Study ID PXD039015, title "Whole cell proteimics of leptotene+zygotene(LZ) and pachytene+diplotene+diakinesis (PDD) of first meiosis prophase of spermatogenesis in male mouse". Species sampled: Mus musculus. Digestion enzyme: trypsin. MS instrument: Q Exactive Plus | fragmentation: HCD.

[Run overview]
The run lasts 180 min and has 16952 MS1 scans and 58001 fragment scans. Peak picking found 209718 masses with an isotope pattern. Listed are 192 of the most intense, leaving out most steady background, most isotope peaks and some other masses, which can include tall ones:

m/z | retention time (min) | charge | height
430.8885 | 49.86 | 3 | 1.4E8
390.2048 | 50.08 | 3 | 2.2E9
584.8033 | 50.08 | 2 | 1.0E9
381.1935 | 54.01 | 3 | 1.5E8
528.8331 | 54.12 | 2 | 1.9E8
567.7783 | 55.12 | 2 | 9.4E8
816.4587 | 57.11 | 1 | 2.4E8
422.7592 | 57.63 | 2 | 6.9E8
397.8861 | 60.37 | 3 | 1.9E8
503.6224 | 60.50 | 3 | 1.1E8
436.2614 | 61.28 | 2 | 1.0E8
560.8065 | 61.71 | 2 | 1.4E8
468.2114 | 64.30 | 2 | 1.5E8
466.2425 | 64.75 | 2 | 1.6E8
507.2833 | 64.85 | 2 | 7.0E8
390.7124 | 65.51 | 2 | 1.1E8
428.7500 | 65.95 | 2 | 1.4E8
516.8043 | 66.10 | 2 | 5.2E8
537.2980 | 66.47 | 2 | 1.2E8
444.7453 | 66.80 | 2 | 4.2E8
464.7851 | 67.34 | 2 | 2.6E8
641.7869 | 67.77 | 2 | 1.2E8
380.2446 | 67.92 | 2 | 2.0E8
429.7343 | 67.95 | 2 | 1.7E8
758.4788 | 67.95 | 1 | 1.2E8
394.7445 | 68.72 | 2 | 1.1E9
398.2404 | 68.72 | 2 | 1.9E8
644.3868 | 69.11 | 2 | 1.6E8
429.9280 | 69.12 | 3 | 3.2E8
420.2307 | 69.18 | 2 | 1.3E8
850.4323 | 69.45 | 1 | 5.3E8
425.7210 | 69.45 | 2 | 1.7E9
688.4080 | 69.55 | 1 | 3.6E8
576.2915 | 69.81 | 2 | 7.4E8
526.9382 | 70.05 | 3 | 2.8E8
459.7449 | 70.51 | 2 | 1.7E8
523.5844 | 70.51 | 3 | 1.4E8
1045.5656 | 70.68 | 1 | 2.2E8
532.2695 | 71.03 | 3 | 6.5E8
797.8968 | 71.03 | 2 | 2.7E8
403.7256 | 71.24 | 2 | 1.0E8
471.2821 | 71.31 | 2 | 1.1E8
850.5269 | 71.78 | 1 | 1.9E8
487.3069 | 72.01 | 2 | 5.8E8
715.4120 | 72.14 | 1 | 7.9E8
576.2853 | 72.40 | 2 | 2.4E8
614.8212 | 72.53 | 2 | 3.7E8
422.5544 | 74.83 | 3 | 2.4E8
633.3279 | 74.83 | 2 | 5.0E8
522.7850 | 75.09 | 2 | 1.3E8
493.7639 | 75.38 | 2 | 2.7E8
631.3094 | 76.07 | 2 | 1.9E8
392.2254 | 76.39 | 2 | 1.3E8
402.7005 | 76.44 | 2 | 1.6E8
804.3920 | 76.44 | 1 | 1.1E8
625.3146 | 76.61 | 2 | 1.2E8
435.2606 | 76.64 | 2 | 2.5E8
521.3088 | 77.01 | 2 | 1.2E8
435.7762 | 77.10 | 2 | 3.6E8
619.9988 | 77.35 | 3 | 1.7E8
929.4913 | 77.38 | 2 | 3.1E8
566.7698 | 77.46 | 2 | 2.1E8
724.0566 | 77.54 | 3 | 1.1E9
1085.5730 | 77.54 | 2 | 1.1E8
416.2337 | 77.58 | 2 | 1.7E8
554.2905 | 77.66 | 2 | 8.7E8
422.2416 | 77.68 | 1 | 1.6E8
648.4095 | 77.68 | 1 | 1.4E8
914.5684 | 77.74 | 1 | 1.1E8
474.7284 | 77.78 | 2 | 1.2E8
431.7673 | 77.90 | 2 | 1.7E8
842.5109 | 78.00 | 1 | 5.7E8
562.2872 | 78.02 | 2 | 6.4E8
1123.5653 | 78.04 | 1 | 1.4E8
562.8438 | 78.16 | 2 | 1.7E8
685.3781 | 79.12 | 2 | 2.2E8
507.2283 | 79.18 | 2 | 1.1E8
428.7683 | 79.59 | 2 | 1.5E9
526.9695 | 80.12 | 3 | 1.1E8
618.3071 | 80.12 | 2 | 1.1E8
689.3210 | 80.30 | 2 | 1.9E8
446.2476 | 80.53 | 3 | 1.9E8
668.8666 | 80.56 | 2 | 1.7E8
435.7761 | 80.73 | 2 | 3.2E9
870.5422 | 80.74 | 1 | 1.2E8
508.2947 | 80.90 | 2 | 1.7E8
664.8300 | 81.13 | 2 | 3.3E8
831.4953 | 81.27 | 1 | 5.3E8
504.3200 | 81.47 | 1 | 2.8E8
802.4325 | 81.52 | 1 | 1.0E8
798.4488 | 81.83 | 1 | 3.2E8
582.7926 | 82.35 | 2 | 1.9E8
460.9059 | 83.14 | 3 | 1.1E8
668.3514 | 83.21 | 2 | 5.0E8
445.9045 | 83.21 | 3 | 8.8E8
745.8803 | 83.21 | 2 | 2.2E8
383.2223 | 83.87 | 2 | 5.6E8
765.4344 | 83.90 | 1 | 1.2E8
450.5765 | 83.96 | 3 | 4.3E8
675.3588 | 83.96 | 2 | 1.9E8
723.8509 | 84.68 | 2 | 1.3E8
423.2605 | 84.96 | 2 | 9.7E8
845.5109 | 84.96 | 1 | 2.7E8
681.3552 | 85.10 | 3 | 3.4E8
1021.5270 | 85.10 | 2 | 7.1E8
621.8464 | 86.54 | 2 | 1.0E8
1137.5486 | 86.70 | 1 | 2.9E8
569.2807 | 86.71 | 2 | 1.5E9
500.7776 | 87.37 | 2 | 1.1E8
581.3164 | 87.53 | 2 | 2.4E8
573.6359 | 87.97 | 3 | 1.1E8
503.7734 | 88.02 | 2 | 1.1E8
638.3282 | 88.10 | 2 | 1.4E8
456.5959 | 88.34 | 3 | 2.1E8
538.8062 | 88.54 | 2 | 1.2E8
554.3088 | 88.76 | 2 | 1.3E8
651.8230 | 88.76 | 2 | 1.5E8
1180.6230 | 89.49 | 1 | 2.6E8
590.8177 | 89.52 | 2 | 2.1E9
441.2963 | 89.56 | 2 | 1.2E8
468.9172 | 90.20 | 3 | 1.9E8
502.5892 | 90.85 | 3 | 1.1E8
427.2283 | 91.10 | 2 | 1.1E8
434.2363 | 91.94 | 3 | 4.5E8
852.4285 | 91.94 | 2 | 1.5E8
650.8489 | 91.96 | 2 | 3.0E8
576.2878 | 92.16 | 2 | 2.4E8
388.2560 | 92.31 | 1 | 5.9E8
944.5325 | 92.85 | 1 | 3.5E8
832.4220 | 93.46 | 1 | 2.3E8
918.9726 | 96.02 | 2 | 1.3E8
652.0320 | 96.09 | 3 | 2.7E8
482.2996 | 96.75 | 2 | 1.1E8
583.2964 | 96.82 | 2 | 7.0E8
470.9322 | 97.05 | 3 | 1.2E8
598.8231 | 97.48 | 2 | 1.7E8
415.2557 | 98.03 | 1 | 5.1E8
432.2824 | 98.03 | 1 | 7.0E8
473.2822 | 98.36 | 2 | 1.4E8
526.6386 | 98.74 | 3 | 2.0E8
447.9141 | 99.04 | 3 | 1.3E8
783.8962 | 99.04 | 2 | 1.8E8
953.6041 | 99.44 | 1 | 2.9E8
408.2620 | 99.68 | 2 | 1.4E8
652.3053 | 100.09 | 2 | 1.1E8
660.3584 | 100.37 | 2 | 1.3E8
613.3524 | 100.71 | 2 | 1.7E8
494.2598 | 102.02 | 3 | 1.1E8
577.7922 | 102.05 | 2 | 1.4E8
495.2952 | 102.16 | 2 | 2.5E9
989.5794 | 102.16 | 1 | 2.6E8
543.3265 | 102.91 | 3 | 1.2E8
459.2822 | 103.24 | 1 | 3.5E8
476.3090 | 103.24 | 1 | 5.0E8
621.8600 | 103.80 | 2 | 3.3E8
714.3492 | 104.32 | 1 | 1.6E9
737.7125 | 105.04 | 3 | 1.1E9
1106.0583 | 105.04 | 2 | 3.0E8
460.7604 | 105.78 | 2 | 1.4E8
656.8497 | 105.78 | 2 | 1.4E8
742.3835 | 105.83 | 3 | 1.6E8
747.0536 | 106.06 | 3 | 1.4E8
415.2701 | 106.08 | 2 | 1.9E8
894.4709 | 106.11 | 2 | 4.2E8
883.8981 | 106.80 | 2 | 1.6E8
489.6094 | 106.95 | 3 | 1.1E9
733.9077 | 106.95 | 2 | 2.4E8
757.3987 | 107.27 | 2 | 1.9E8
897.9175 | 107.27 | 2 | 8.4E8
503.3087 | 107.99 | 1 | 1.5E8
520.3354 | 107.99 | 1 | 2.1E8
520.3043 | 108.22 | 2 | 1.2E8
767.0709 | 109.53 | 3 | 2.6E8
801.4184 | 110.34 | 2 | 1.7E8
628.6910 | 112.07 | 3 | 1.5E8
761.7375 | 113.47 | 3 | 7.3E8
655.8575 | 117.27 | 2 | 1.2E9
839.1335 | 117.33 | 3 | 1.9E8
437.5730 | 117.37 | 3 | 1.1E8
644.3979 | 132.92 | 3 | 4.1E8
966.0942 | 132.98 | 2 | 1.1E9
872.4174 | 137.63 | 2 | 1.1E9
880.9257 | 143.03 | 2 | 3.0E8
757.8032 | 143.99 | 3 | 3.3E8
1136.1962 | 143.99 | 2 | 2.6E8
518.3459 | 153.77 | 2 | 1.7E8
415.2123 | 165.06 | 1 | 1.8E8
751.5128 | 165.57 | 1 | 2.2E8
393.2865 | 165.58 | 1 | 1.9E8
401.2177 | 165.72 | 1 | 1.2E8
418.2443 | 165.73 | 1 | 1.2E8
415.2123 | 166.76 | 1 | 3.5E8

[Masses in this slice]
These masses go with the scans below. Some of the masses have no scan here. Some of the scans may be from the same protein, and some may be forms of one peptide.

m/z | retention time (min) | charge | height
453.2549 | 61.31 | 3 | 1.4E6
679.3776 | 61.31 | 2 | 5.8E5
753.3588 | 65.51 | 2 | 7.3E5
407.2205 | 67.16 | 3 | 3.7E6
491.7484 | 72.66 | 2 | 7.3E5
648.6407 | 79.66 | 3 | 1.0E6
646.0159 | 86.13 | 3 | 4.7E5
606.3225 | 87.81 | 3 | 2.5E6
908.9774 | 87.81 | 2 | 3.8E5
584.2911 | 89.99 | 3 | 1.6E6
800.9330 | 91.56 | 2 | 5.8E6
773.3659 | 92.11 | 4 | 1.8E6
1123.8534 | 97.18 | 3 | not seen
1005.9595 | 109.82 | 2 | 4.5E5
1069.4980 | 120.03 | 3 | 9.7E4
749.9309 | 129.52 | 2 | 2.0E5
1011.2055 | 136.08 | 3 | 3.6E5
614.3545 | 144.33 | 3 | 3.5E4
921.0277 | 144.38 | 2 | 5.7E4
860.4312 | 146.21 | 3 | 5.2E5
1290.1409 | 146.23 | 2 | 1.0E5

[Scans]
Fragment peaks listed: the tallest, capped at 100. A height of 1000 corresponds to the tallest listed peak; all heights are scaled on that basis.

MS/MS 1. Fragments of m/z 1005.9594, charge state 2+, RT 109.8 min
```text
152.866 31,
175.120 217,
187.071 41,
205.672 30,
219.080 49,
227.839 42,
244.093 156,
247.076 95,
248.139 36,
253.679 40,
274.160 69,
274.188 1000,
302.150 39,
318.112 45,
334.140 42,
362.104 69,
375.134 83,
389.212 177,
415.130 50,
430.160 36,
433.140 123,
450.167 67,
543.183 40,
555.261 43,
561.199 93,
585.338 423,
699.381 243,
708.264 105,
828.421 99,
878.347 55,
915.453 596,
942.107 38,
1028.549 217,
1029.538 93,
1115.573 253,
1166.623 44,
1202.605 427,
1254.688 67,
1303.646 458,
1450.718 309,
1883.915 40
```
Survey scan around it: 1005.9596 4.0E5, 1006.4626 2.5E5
Interpretation: ADMDQFTSSISENPVDVR [99%]
Peak identities: y1 = 175.120, b2 = 187.071, int DM-28 = 219.080, int DQ = 244.093, int DM = 247.076, y2 = 274.188, b3 = 318.112, int DMD = 362.104, int MDQ = 375.134, y3 = 389.212, b4-18 = 415.130, b4 = 433.140, b5-18 = 543.183, b5 = 561.199, y5 = 585.338, y6 = 699.381, b6 = 708.264, y7 = 828.421, b8-18 = 878.347, y8 = 915.453, y9 = 1028.549, y10 = 1115.573, y11 = 1202.605, y12 = 1303.646, y13 = 1450.718

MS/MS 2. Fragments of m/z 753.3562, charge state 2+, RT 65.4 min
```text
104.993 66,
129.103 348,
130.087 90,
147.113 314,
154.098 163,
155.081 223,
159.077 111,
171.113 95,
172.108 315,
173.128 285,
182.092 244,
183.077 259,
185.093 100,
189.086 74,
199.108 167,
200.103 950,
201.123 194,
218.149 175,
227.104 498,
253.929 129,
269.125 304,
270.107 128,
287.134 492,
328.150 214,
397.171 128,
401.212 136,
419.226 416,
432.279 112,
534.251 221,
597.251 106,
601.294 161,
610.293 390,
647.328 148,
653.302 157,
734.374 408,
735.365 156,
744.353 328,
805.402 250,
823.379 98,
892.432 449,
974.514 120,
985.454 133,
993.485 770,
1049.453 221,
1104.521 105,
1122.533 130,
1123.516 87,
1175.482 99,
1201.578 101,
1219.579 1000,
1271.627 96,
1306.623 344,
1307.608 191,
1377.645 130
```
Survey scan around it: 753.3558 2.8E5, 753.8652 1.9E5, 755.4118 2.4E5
Interpretation: QASPETSASLDGSQK [90%]
Peak identities: y1-18 = 129.103, y1-17 = 130.087, y1 = 147.113, int AS = 159.077, a2 = 172.108, int SL-28 = 173.128, b2-18 = 182.092, b2-17 = 183.077, int SP = 185.093, int TS = 189.086, int PE-28 = 199.108, b2 = 200.103, int SL = 201.123, int PE = 227.104, b3-18 = 269.125, b3-17 = 270.107, b3 = 287.134, int PET = 328.150, y4-18 = 401.212, y4 = 419.226, y5 = 534.251, b6-17 = 597.251, y12-18^2+ = 601.294, y12^2+ = 610.293, y6 = 647.328, y7 = 734.374, parent-18^2+ = 744.353, y8 = 805.402, y9 = 892.432, y10 = 993.485, y11-18 = 1104.521, y11 = 1122.533, y12-18 = 1201.578, y12 = 1219.579, y13 = 1306.623, y14 = 1377.645

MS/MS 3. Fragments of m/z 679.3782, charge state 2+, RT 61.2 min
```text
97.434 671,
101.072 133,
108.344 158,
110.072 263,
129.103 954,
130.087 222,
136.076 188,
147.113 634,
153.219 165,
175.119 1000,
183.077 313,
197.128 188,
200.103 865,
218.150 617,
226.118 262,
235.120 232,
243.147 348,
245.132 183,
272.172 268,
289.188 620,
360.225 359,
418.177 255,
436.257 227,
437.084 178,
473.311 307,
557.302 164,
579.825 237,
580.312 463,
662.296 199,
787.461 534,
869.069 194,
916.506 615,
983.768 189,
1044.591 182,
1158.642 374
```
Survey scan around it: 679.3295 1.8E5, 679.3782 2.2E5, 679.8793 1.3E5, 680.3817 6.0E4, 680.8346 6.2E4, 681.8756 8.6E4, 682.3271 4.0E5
Interpretation: AQNKETNVLAAAK [99%]
Peak identities: imm. Q = 101.072, y1-18 = 129.103, y1-17 = 130.087, y1 = 147.113, b2-17 = 183.077, b2 = 200.103, y2 = 218.150, int NK = 243.147, y3 = 289.188, y4 = 360.225, y5 = 473.311, y11^2+ = 579.825, y8 = 787.461, y9 = 916.506, y10 = 1044.591, y11 = 1158.642

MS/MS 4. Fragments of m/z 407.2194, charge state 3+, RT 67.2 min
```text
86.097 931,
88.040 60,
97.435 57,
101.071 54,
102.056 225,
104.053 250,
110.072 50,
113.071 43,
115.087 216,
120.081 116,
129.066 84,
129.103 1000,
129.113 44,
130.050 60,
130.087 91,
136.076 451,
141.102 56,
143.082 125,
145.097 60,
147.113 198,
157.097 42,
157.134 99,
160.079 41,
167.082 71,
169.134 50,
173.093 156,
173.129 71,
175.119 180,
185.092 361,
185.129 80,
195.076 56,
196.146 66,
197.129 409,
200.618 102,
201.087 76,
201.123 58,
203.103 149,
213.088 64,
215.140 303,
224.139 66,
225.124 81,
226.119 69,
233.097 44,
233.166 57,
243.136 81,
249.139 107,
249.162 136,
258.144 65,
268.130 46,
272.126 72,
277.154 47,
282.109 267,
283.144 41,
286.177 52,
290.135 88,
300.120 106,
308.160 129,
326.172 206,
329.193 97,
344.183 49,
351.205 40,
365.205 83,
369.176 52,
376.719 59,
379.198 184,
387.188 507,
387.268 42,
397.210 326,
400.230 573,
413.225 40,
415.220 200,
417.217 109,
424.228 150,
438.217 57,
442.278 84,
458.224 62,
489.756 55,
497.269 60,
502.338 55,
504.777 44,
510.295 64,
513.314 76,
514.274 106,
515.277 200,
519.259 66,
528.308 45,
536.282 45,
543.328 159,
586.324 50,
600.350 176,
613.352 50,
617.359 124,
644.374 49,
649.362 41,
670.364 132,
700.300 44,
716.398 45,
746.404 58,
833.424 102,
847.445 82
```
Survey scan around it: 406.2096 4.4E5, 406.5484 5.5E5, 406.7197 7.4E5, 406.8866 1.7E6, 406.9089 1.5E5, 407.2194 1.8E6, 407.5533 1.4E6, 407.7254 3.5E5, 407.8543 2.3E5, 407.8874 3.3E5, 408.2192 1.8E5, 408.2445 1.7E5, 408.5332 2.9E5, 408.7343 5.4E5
Interpretation: QLMTEDLNKK [99%]
Peak identities: imm. L/I = 86.097, imm. D = 88.040, a1 = 101.071, imm. E = 102.056, imm. M = 104.053, y1-18 = 129.103, y1-17 = 130.087, y1 = 147.113, b2-18 = 224.139, b2-17 = 225.124, y7-18^2+ = 415.220, y7^2+ = 424.228, y8^2+ = 489.756, y4 = 502.338, y5 = 617.359, b6-18 = 700.300, y6 = 746.404, y7 = 847.445

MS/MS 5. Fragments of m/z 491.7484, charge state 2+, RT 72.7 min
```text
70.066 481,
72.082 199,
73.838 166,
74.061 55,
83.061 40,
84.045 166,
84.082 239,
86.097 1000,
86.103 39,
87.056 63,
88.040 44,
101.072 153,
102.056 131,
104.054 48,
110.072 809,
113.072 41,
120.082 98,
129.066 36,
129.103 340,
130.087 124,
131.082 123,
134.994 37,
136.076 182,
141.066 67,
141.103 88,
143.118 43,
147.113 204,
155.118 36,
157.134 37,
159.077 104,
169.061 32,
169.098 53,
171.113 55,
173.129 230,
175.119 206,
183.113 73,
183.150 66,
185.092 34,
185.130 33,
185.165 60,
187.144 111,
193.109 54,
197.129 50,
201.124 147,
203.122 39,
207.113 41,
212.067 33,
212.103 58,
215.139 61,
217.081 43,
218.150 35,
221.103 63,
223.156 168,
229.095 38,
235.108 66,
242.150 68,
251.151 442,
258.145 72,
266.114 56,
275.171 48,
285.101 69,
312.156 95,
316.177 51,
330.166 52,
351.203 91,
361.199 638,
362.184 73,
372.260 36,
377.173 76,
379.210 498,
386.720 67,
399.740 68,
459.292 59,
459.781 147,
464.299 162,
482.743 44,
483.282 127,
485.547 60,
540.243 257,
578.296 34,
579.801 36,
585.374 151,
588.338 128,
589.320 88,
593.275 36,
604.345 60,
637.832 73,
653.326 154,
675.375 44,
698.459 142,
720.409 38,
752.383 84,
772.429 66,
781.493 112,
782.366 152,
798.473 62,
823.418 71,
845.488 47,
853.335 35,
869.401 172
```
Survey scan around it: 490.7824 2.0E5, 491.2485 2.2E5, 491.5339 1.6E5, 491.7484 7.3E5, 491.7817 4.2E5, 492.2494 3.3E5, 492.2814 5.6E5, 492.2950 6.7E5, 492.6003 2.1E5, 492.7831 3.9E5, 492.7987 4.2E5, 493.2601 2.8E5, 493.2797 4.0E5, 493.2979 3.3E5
Interpretation: LSEIYSDR [99%]
Peak identities: imm. E-18 = 84.045, imm. L/I = 86.097, imm. D = 88.040, imm. E = 102.056, imm. Y = 136.076, a2 = 173.129, y1 = 175.119, b2-18 = 183.113, b2 = 201.124, b3-18 = 312.156, b3 = 330.166, y3 = 377.173, parent-18^2+ = 482.743, y4 = 540.243, y5 = 653.326, y6 = 782.366, y7 = 869.401

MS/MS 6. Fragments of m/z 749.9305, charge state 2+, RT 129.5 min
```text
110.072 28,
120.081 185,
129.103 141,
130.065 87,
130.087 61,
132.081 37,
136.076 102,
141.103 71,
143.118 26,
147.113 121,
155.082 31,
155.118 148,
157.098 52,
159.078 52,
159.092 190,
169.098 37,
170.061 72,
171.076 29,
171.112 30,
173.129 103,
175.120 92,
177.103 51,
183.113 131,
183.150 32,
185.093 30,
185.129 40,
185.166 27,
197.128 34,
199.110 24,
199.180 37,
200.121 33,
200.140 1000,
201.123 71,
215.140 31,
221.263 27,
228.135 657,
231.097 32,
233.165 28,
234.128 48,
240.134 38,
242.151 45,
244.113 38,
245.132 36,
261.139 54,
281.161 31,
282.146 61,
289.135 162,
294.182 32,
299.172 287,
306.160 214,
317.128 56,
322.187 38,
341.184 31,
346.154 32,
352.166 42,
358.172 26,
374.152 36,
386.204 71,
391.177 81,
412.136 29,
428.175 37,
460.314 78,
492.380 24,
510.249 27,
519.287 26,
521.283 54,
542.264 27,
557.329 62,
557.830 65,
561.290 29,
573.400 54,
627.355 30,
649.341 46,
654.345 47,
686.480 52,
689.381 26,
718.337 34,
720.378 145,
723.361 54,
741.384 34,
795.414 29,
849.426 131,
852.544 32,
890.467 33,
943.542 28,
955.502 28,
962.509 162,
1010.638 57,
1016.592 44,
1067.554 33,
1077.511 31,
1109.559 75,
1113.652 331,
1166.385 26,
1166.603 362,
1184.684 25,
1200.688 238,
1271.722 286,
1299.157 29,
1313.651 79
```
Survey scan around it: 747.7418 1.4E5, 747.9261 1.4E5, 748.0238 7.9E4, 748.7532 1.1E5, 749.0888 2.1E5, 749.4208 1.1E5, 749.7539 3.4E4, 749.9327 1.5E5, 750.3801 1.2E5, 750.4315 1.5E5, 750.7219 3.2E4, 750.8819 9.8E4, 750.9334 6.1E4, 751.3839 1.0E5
Interpretation: NIASPSQDLLSLLK [99%]
Peak identities: y1-18 = 129.103, y1-17 = 130.087, y1 = 147.113, int SP-28 = 157.098, int AS = 159.078, int LS-28 = 173.129, int LS-18 = 183.113, int SP = 185.093, int IA = 185.129, a2 = 200.140, int LS = 201.123, b2 = 228.135, b3-18 = 281.161, b3-17 = 282.146, b3 = 299.172, b4 = 386.204, int PSQD = 428.175, y4 = 460.314, y10^2+ = 557.329, y10^2+ 13C = 557.830, y5 = 573.400, y12-18^2+ = 627.355, int PSQDLL = 654.345, y6 = 686.480, y9 = 1016.592, b11-17 = 1109.559, y10 = 1113.652, y11 = 1200.688, y12 = 1271.722
Looks chimeric with: WFGFLEAQQAFR (2+), giving y1 = 175.120, y2 = 322.187, b3 = 391.177, y4 = 521.283, y5 = 649.341, y6 = 720.378, y7 = 849.426, y8 = 962.509, y10 = 1166.603

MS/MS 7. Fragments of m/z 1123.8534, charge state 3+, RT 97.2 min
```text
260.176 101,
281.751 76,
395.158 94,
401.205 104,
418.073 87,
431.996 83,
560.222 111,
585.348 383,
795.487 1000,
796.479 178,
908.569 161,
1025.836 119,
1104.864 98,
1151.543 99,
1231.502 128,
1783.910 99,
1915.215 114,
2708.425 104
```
Interpretation: AEVTEEVEDGKEEDEEEEAENALPIPANKR [60%]; or something else [40%]
Peak identities: b4 = 401.205, y5 = 585.348, y7 = 795.487, y8 = 908.569, b22^2+ = 1231.502

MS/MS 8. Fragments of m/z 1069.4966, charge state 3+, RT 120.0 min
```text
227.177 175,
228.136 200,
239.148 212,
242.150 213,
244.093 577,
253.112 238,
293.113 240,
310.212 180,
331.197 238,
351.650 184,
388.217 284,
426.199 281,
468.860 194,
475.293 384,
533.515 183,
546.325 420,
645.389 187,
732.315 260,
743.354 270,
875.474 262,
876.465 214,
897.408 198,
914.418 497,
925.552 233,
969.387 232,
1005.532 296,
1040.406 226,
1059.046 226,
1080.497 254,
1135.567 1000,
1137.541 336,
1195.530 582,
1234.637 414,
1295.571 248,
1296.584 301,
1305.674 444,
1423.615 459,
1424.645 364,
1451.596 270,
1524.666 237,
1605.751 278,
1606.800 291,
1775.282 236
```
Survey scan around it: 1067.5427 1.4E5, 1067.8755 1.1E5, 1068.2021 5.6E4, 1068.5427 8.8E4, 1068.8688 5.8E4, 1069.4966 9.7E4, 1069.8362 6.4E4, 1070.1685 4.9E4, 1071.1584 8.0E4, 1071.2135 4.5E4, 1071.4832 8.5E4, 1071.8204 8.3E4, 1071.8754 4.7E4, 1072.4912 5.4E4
Interpretation: NETASQTSLPDVNNEGDQAVMEETVASLQK selected as M+1 [30%]; or NETASQTSLPDVNN[Deamidated]EGDQAVMEETVASLQK [30%]; or NETASQTSLPDVN[Deamidated]NEGDQAVMEETVASLQK [25%]; or something else [15%]
The 1 Da shift has two readings: isotope or deamidation.
Peak identities for the first candidate: int LQ = 242.150, b2 = 244.093, int PDVN = 426.199, y4 = 475.293, y5 = 546.325, y6 = 645.389, b7 = 732.315, y8 = 875.474, b9-18 = 914.418, y20-17^2+ = 1080.497, y10 = 1135.567, y21^2+ = 1137.541, y11 = 1234.637, y12 = 1305.674

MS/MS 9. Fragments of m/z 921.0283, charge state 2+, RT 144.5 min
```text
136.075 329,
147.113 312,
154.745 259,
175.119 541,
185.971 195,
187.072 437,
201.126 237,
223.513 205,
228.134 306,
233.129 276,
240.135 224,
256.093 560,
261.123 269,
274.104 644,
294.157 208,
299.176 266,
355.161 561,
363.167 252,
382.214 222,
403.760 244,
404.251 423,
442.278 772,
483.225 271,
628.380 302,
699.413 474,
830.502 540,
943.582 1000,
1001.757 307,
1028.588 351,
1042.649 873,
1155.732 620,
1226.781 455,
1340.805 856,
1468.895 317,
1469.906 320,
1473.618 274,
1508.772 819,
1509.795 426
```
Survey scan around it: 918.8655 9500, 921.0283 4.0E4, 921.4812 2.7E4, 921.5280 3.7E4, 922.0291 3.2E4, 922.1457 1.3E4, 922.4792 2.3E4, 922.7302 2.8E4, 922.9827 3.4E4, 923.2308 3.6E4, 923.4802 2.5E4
Interpretation: GESVQNALVLAELLSAVK [99%]
Peak identities: y1 = 147.113, b2 = 187.072, int LS = 201.126, int VQ = 228.134, b3-18 = 256.093, b3 = 274.104, b4-18 = 355.161, y4 = 404.251, b5-18 = 483.225, y8 = 830.502, y9 = 943.582, y10 = 1042.649, y11 = 1155.732, y12 = 1226.781, y13 = 1340.805, y14 = 1468.895, y14 13C = 1469.906

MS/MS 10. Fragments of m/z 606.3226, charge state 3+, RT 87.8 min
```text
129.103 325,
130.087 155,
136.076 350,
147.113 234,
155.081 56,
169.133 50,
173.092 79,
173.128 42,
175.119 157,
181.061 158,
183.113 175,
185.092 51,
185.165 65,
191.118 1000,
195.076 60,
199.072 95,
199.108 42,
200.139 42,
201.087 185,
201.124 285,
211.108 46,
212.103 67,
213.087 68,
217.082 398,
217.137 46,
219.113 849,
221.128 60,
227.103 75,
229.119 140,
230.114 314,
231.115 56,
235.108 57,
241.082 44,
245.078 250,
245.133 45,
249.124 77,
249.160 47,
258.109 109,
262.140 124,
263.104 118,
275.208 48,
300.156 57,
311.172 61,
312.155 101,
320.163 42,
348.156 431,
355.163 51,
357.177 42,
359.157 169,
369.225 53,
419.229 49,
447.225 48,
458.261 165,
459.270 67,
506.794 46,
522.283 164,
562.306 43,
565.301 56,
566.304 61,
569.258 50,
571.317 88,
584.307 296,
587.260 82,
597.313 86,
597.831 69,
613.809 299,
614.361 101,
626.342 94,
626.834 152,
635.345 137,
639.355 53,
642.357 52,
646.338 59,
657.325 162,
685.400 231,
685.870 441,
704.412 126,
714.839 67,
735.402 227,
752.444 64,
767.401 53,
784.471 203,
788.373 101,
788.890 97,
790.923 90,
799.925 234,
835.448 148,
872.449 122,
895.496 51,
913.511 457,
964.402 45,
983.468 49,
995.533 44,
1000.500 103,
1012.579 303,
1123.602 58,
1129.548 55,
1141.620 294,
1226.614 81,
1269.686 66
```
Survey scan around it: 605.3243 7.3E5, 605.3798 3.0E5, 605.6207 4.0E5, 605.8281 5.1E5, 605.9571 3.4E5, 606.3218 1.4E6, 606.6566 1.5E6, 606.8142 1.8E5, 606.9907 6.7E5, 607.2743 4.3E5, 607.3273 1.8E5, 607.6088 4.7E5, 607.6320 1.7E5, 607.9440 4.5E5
Interpretation: FAEVTQEVEVARPVDK [99%]
Peak identities: y1-18 = 129.103, y1-17 = 130.087, y1 = 147.113, int AE-28 = 173.092, int VT-28 = 173.128, int VT-18 = 183.113, a2 = 191.118, int AE = 201.087, int VT = 201.124, int EV-18 = 211.108, int TQ-18 = 212.103, b2 = 219.113, int EV = 229.119, int TQ = 230.114, int QE = 258.109, y2 = 262.140, int AEV = 300.156, int PVD = 312.155, a3 = 320.163, b3 = 348.156, int QEV = 357.177, int TQE = 359.157, a4 = 419.229, b4 = 447.225, y4 = 458.261, y9^2+ = 506.794, y10-18^2+ = 562.306, y10^2+ = 571.317, y5 = 614.361, y11-18^2+ = 626.342, y11-17^2+ = 626.834, y11^2+ = 635.345, y6 = 685.400, y12^2+ = 685.870, y13^2+ = 735.402, y7 = 784.471, y14-18^2+ = 790.923, y14^2+ = 799.925, y15^2+ = 835.448, y8-18 = 895.496, y8 = 913.511, y9 = 1012.579, y10 = 1141.620, y11 = 1269.686

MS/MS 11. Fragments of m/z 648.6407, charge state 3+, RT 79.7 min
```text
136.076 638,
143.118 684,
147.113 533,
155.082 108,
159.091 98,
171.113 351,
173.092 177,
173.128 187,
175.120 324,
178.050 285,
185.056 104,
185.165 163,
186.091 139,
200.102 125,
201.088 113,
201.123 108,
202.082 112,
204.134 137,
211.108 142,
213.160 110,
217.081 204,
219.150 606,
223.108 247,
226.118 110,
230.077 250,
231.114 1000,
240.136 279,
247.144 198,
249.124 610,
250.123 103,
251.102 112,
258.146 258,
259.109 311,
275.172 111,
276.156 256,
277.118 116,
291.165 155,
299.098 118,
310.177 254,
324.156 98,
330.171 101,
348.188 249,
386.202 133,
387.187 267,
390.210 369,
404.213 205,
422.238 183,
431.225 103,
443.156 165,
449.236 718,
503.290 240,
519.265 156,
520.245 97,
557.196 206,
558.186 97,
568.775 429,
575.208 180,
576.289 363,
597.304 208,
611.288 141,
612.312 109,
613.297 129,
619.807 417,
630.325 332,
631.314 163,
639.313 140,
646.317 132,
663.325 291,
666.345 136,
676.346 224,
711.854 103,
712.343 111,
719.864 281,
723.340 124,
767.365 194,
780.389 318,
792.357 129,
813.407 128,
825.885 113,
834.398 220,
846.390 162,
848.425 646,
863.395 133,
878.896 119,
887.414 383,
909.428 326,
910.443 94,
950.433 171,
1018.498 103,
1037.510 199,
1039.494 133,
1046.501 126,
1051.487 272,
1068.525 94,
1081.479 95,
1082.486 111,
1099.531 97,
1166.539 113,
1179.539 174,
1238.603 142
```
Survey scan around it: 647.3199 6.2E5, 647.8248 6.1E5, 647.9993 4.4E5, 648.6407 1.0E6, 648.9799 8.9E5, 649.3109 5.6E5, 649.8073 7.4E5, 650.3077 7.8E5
Interpretation: EFDNSLSNKENYVQEK [99%]
Peak identities: imm. Y = 136.076, y1 = 147.113, a2 = 249.124, y2-18 = 258.146, b2-18 = 259.109, y2 = 276.156, b2 = 277.118, y3-18 = 386.202, y3-17 = 387.187, y3 = 404.213, y8^2+ = 519.265, b5-18 = 575.208, y9^2+ = 576.289, y10-17^2+ = 611.288, y10^2+ = 619.807, y5 = 666.345, y11^2+ = 676.346, y12^2+ = 719.864, y6 = 780.389, y14^2+ = 834.398, y7 = 909.428, y10 = 1238.603

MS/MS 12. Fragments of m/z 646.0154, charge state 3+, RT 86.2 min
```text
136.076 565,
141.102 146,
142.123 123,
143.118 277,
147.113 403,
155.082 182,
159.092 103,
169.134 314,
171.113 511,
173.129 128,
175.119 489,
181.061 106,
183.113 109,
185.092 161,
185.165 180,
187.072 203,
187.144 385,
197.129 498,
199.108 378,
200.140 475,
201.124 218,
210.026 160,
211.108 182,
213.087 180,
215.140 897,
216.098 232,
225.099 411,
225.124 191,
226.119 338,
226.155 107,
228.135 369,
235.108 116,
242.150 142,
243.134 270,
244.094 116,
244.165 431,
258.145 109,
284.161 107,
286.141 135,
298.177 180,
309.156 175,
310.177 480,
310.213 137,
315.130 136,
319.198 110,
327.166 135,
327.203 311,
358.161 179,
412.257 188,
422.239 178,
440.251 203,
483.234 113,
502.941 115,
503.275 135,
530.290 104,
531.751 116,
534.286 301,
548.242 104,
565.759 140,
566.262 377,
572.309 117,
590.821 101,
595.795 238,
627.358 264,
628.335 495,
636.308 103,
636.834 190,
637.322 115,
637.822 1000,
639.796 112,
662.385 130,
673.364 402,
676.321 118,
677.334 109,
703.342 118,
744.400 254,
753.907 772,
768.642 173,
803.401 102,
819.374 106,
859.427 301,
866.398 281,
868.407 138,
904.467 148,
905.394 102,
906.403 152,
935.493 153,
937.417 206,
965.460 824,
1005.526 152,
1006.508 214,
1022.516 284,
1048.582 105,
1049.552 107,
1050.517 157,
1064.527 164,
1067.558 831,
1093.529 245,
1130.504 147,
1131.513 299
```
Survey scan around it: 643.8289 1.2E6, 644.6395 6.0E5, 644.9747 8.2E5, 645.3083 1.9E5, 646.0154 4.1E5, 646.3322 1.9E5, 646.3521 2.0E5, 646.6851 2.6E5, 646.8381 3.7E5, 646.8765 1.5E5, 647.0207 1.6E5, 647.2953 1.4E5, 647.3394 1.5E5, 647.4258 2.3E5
Interpretation: LTSQPGATLPNGHSSLSLR [90%]
Peak identities: y1 = 175.119, a2 = 187.144, b2-18 = 197.129, b2 = 215.140, int PGA = 226.119, b3-18 = 284.161, int PGAT = 327.166, int PGATL = 440.251, y10^2+ = 534.286, y11^2+ = 590.821, b7-18 = 637.322, b13^2+ = 637.822, y6 = 662.385, y15^2+ = 753.907, y10-18 = 1049.552, y10 = 1067.558

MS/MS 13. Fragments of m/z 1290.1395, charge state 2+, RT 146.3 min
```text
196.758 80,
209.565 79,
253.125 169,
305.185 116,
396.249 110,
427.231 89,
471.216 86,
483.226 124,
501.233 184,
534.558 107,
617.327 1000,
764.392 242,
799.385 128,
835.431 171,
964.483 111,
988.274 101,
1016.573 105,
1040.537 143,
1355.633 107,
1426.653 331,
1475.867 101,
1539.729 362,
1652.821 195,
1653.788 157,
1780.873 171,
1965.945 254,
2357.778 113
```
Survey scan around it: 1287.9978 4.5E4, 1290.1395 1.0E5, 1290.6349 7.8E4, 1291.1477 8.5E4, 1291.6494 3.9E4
Interpretation: AAQTELGQQILADFEEAFPSQGTK [99%]
Peak identities: b3-18 = 253.125, y3 = 305.185, int LGQQ = 427.231, b5-18 = 483.226, b5 = 501.233, y6 = 617.327, y7 = 764.392, b8 = 799.385, y8 = 835.431, y9 = 964.483, b10 = 1040.537, y12 = 1355.633, y13 = 1426.653, y14 = 1539.729, y15 = 1652.821, y16 = 1780.873, y18 = 1965.945

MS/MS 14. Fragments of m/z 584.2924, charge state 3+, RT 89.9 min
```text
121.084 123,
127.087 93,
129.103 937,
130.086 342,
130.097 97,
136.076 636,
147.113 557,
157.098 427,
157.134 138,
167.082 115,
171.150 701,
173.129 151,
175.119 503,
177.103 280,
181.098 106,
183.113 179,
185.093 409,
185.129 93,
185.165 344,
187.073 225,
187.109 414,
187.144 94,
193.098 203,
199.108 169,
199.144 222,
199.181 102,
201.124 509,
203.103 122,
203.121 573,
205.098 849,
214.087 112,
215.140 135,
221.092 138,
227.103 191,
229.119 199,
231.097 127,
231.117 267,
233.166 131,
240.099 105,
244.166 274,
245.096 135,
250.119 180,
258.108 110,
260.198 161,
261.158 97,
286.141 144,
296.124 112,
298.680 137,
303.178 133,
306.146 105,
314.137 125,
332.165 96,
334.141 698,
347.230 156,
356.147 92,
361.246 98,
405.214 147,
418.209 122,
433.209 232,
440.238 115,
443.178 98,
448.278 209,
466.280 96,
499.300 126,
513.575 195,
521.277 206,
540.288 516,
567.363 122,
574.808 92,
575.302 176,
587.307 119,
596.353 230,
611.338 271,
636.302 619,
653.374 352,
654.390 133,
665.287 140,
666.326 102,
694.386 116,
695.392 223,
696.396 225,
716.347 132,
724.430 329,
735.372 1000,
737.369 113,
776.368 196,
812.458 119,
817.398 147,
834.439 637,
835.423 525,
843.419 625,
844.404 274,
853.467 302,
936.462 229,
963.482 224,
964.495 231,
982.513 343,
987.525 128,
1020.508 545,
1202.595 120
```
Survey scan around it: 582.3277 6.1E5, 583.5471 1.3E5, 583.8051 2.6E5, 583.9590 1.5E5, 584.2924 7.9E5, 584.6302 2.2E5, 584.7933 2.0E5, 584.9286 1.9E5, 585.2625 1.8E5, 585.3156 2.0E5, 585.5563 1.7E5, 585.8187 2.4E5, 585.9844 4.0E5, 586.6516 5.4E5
Interpretation: LVPM[Oxidation]GFTTATEFHQR [90%]
Peak identities: y1 = 175.119, a2 = 185.165, y2 = 303.178, y3 = 440.238, y13^3+ = 513.575, y4 = 587.307, y5 = 716.347, y6 = 817.398
Looks chimeric with: LTIHAPPQELGPPVQR (3+), giving b2 = 215.140, y4 = 499.300, y5 = 596.353, y6 = 653.374, b9 = 987.525

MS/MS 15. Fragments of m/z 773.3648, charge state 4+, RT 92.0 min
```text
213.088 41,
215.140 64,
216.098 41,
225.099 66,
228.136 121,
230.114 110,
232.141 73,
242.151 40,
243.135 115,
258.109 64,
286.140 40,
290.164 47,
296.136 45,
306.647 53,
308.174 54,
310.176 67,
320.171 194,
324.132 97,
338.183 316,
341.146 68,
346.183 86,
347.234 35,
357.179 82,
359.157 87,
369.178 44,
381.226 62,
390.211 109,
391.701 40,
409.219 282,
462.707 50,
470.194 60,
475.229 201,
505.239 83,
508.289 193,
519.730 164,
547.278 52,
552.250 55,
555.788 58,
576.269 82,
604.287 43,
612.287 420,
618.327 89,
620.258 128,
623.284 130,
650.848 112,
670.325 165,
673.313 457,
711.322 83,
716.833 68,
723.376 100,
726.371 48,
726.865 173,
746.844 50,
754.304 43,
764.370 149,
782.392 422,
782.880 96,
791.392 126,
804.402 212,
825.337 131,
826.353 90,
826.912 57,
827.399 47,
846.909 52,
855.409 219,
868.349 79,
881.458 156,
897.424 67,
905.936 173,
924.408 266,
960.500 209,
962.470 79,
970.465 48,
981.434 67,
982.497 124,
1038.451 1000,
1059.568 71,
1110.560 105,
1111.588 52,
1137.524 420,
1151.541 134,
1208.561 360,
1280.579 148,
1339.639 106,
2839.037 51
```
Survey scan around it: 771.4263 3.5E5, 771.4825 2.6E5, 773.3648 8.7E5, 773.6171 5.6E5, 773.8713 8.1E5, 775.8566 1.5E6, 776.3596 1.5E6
Interpretation: AVDEHASDVNLETGAELNDQTVGIHENGR [99%]
Peak identities: int LE-28 = 215.140, int NL = 228.136, int QT = 230.114, y2 = 232.141, int LE = 243.135, int GAE = 258.109, b3 = 286.140, int HAS = 296.136, y5^2+ = 306.647, int GIH = 308.174, y3 = 346.183, int NLE = 357.179, int ETGA = 359.157, y7^2+ = 391.701, b9^2+ = 462.707, y4 = 475.229, b10^2+ = 519.730, y10-17^2+ = 547.278, b5 = 552.250, y10^2+ = 555.788, b11^2+ = 576.269, y17^3+ = 604.287, y5 = 612.287, b6 = 623.284, y12^2+ = 670.325, b14-17^2+ = 711.322, y13^2+ = 726.865, b15-17^2+ = 746.844, y7-18 = 764.370, y7 = 782.392, y14-17^2+ = 782.880, y14^2+ = 791.392, b8 = 825.337, y15^2+ = 826.912, y16-17^2+ = 846.909, y16^2+ = 855.409, y8 = 881.458, y17-17^2+ = 897.424, y17^2+ = 905.936, b9 = 924.408, y18^2+ = 970.465, y9 = 982.497, b10 = 1038.451, y10 = 1110.560, b11 = 1151.541, y11-17 = 1208.561, b12 = 1280.579, y12 = 1339.639

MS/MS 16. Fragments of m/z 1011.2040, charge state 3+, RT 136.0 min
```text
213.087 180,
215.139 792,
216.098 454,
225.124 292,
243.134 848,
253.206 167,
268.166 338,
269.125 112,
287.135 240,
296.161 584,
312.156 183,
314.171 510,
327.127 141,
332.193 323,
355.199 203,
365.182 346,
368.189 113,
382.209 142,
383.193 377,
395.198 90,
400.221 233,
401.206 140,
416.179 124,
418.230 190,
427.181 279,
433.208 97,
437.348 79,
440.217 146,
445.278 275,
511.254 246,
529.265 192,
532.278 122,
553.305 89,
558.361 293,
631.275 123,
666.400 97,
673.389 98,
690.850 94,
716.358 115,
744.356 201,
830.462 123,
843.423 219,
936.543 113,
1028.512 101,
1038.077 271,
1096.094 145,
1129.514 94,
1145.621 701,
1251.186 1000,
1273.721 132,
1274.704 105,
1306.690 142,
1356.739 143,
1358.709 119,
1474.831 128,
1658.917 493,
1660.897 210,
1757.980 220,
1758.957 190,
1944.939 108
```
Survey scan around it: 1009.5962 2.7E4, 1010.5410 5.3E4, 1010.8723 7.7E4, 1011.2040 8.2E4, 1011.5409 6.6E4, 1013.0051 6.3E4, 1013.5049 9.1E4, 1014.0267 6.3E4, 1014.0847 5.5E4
Interpretation: no peptide assigned

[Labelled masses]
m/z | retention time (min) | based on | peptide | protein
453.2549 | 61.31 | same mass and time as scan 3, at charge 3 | AQNKETNVLAAAK | Slk
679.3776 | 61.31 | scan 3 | AQNKETNVLAAAK | Slk
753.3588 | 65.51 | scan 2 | QASPETSASLDGSQK | Golgb1
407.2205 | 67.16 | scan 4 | QLMTEDLNKK | Kif23
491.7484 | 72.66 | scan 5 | LSEIYSDR | Trim33
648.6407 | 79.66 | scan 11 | EFDNSLSNKENYVQEK | Kif23
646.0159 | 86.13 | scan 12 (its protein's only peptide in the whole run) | LTSQPGATLPNGHSSLSLR | Atad2b (rests on one peptide)
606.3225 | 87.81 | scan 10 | FAEVTQEVEVARPVDK | Kif23
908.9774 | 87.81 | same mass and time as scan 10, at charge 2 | FAEVTQEVEVARPVDK | Kif23
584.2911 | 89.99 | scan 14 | LVPM[Oxidation]GFTTATEFHQR | Rad51
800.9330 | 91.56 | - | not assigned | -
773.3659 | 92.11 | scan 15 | AVDEHASDVNLETGAELNDQTVGIHENGR | Slk
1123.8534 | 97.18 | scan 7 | AEVTEEVEDGKEEDEEEEAENALPIPANKR (uncertain) | Slk, if the peptide is right
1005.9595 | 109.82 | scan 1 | ADMDQFTSSISENPVDVR | Aplp2
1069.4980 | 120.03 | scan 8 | NETASQTSLPDVNNEGDQAVMEETVASLQK selected as M+1 (uncertain) | Golgb1
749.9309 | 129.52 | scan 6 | NIASPSQDLLSLLK | Atad5
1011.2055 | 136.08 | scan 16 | not assigned | -
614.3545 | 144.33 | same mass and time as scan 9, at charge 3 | GESVQNALVLAELLSAVK | Tmem87a
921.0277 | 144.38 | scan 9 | GESVQNALVLAELLSAVK | Tmem87a
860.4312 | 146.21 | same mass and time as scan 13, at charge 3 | AAQTELGQQILADFEEAFPSQGTK | Vps53
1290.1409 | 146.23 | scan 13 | AAQTELGQQILADFEEAFPSQGTK | Vps53

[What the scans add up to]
- Scans 2 and 8: 2 peptides of Golgb1 protein (Golgb1, B2RWW2). These scans cover residues 454-483 and 2987-3001 of its 3238 residues.
- Scans 3 and 15: 2 peptides of STE20-like serine/threonine-protein kinase (Slk, O54988). These scans cover residues 51-63 and 393-421 of its 1233 residues. Scan 7 may belong here too.
- Scans 4, 10 and 11: 3 peptides of Kinesin-like protein KIF23 (Kif23, E9Q5G3). These scans cover residues 429-444, 510-519 and 529-544 of its 953 residues.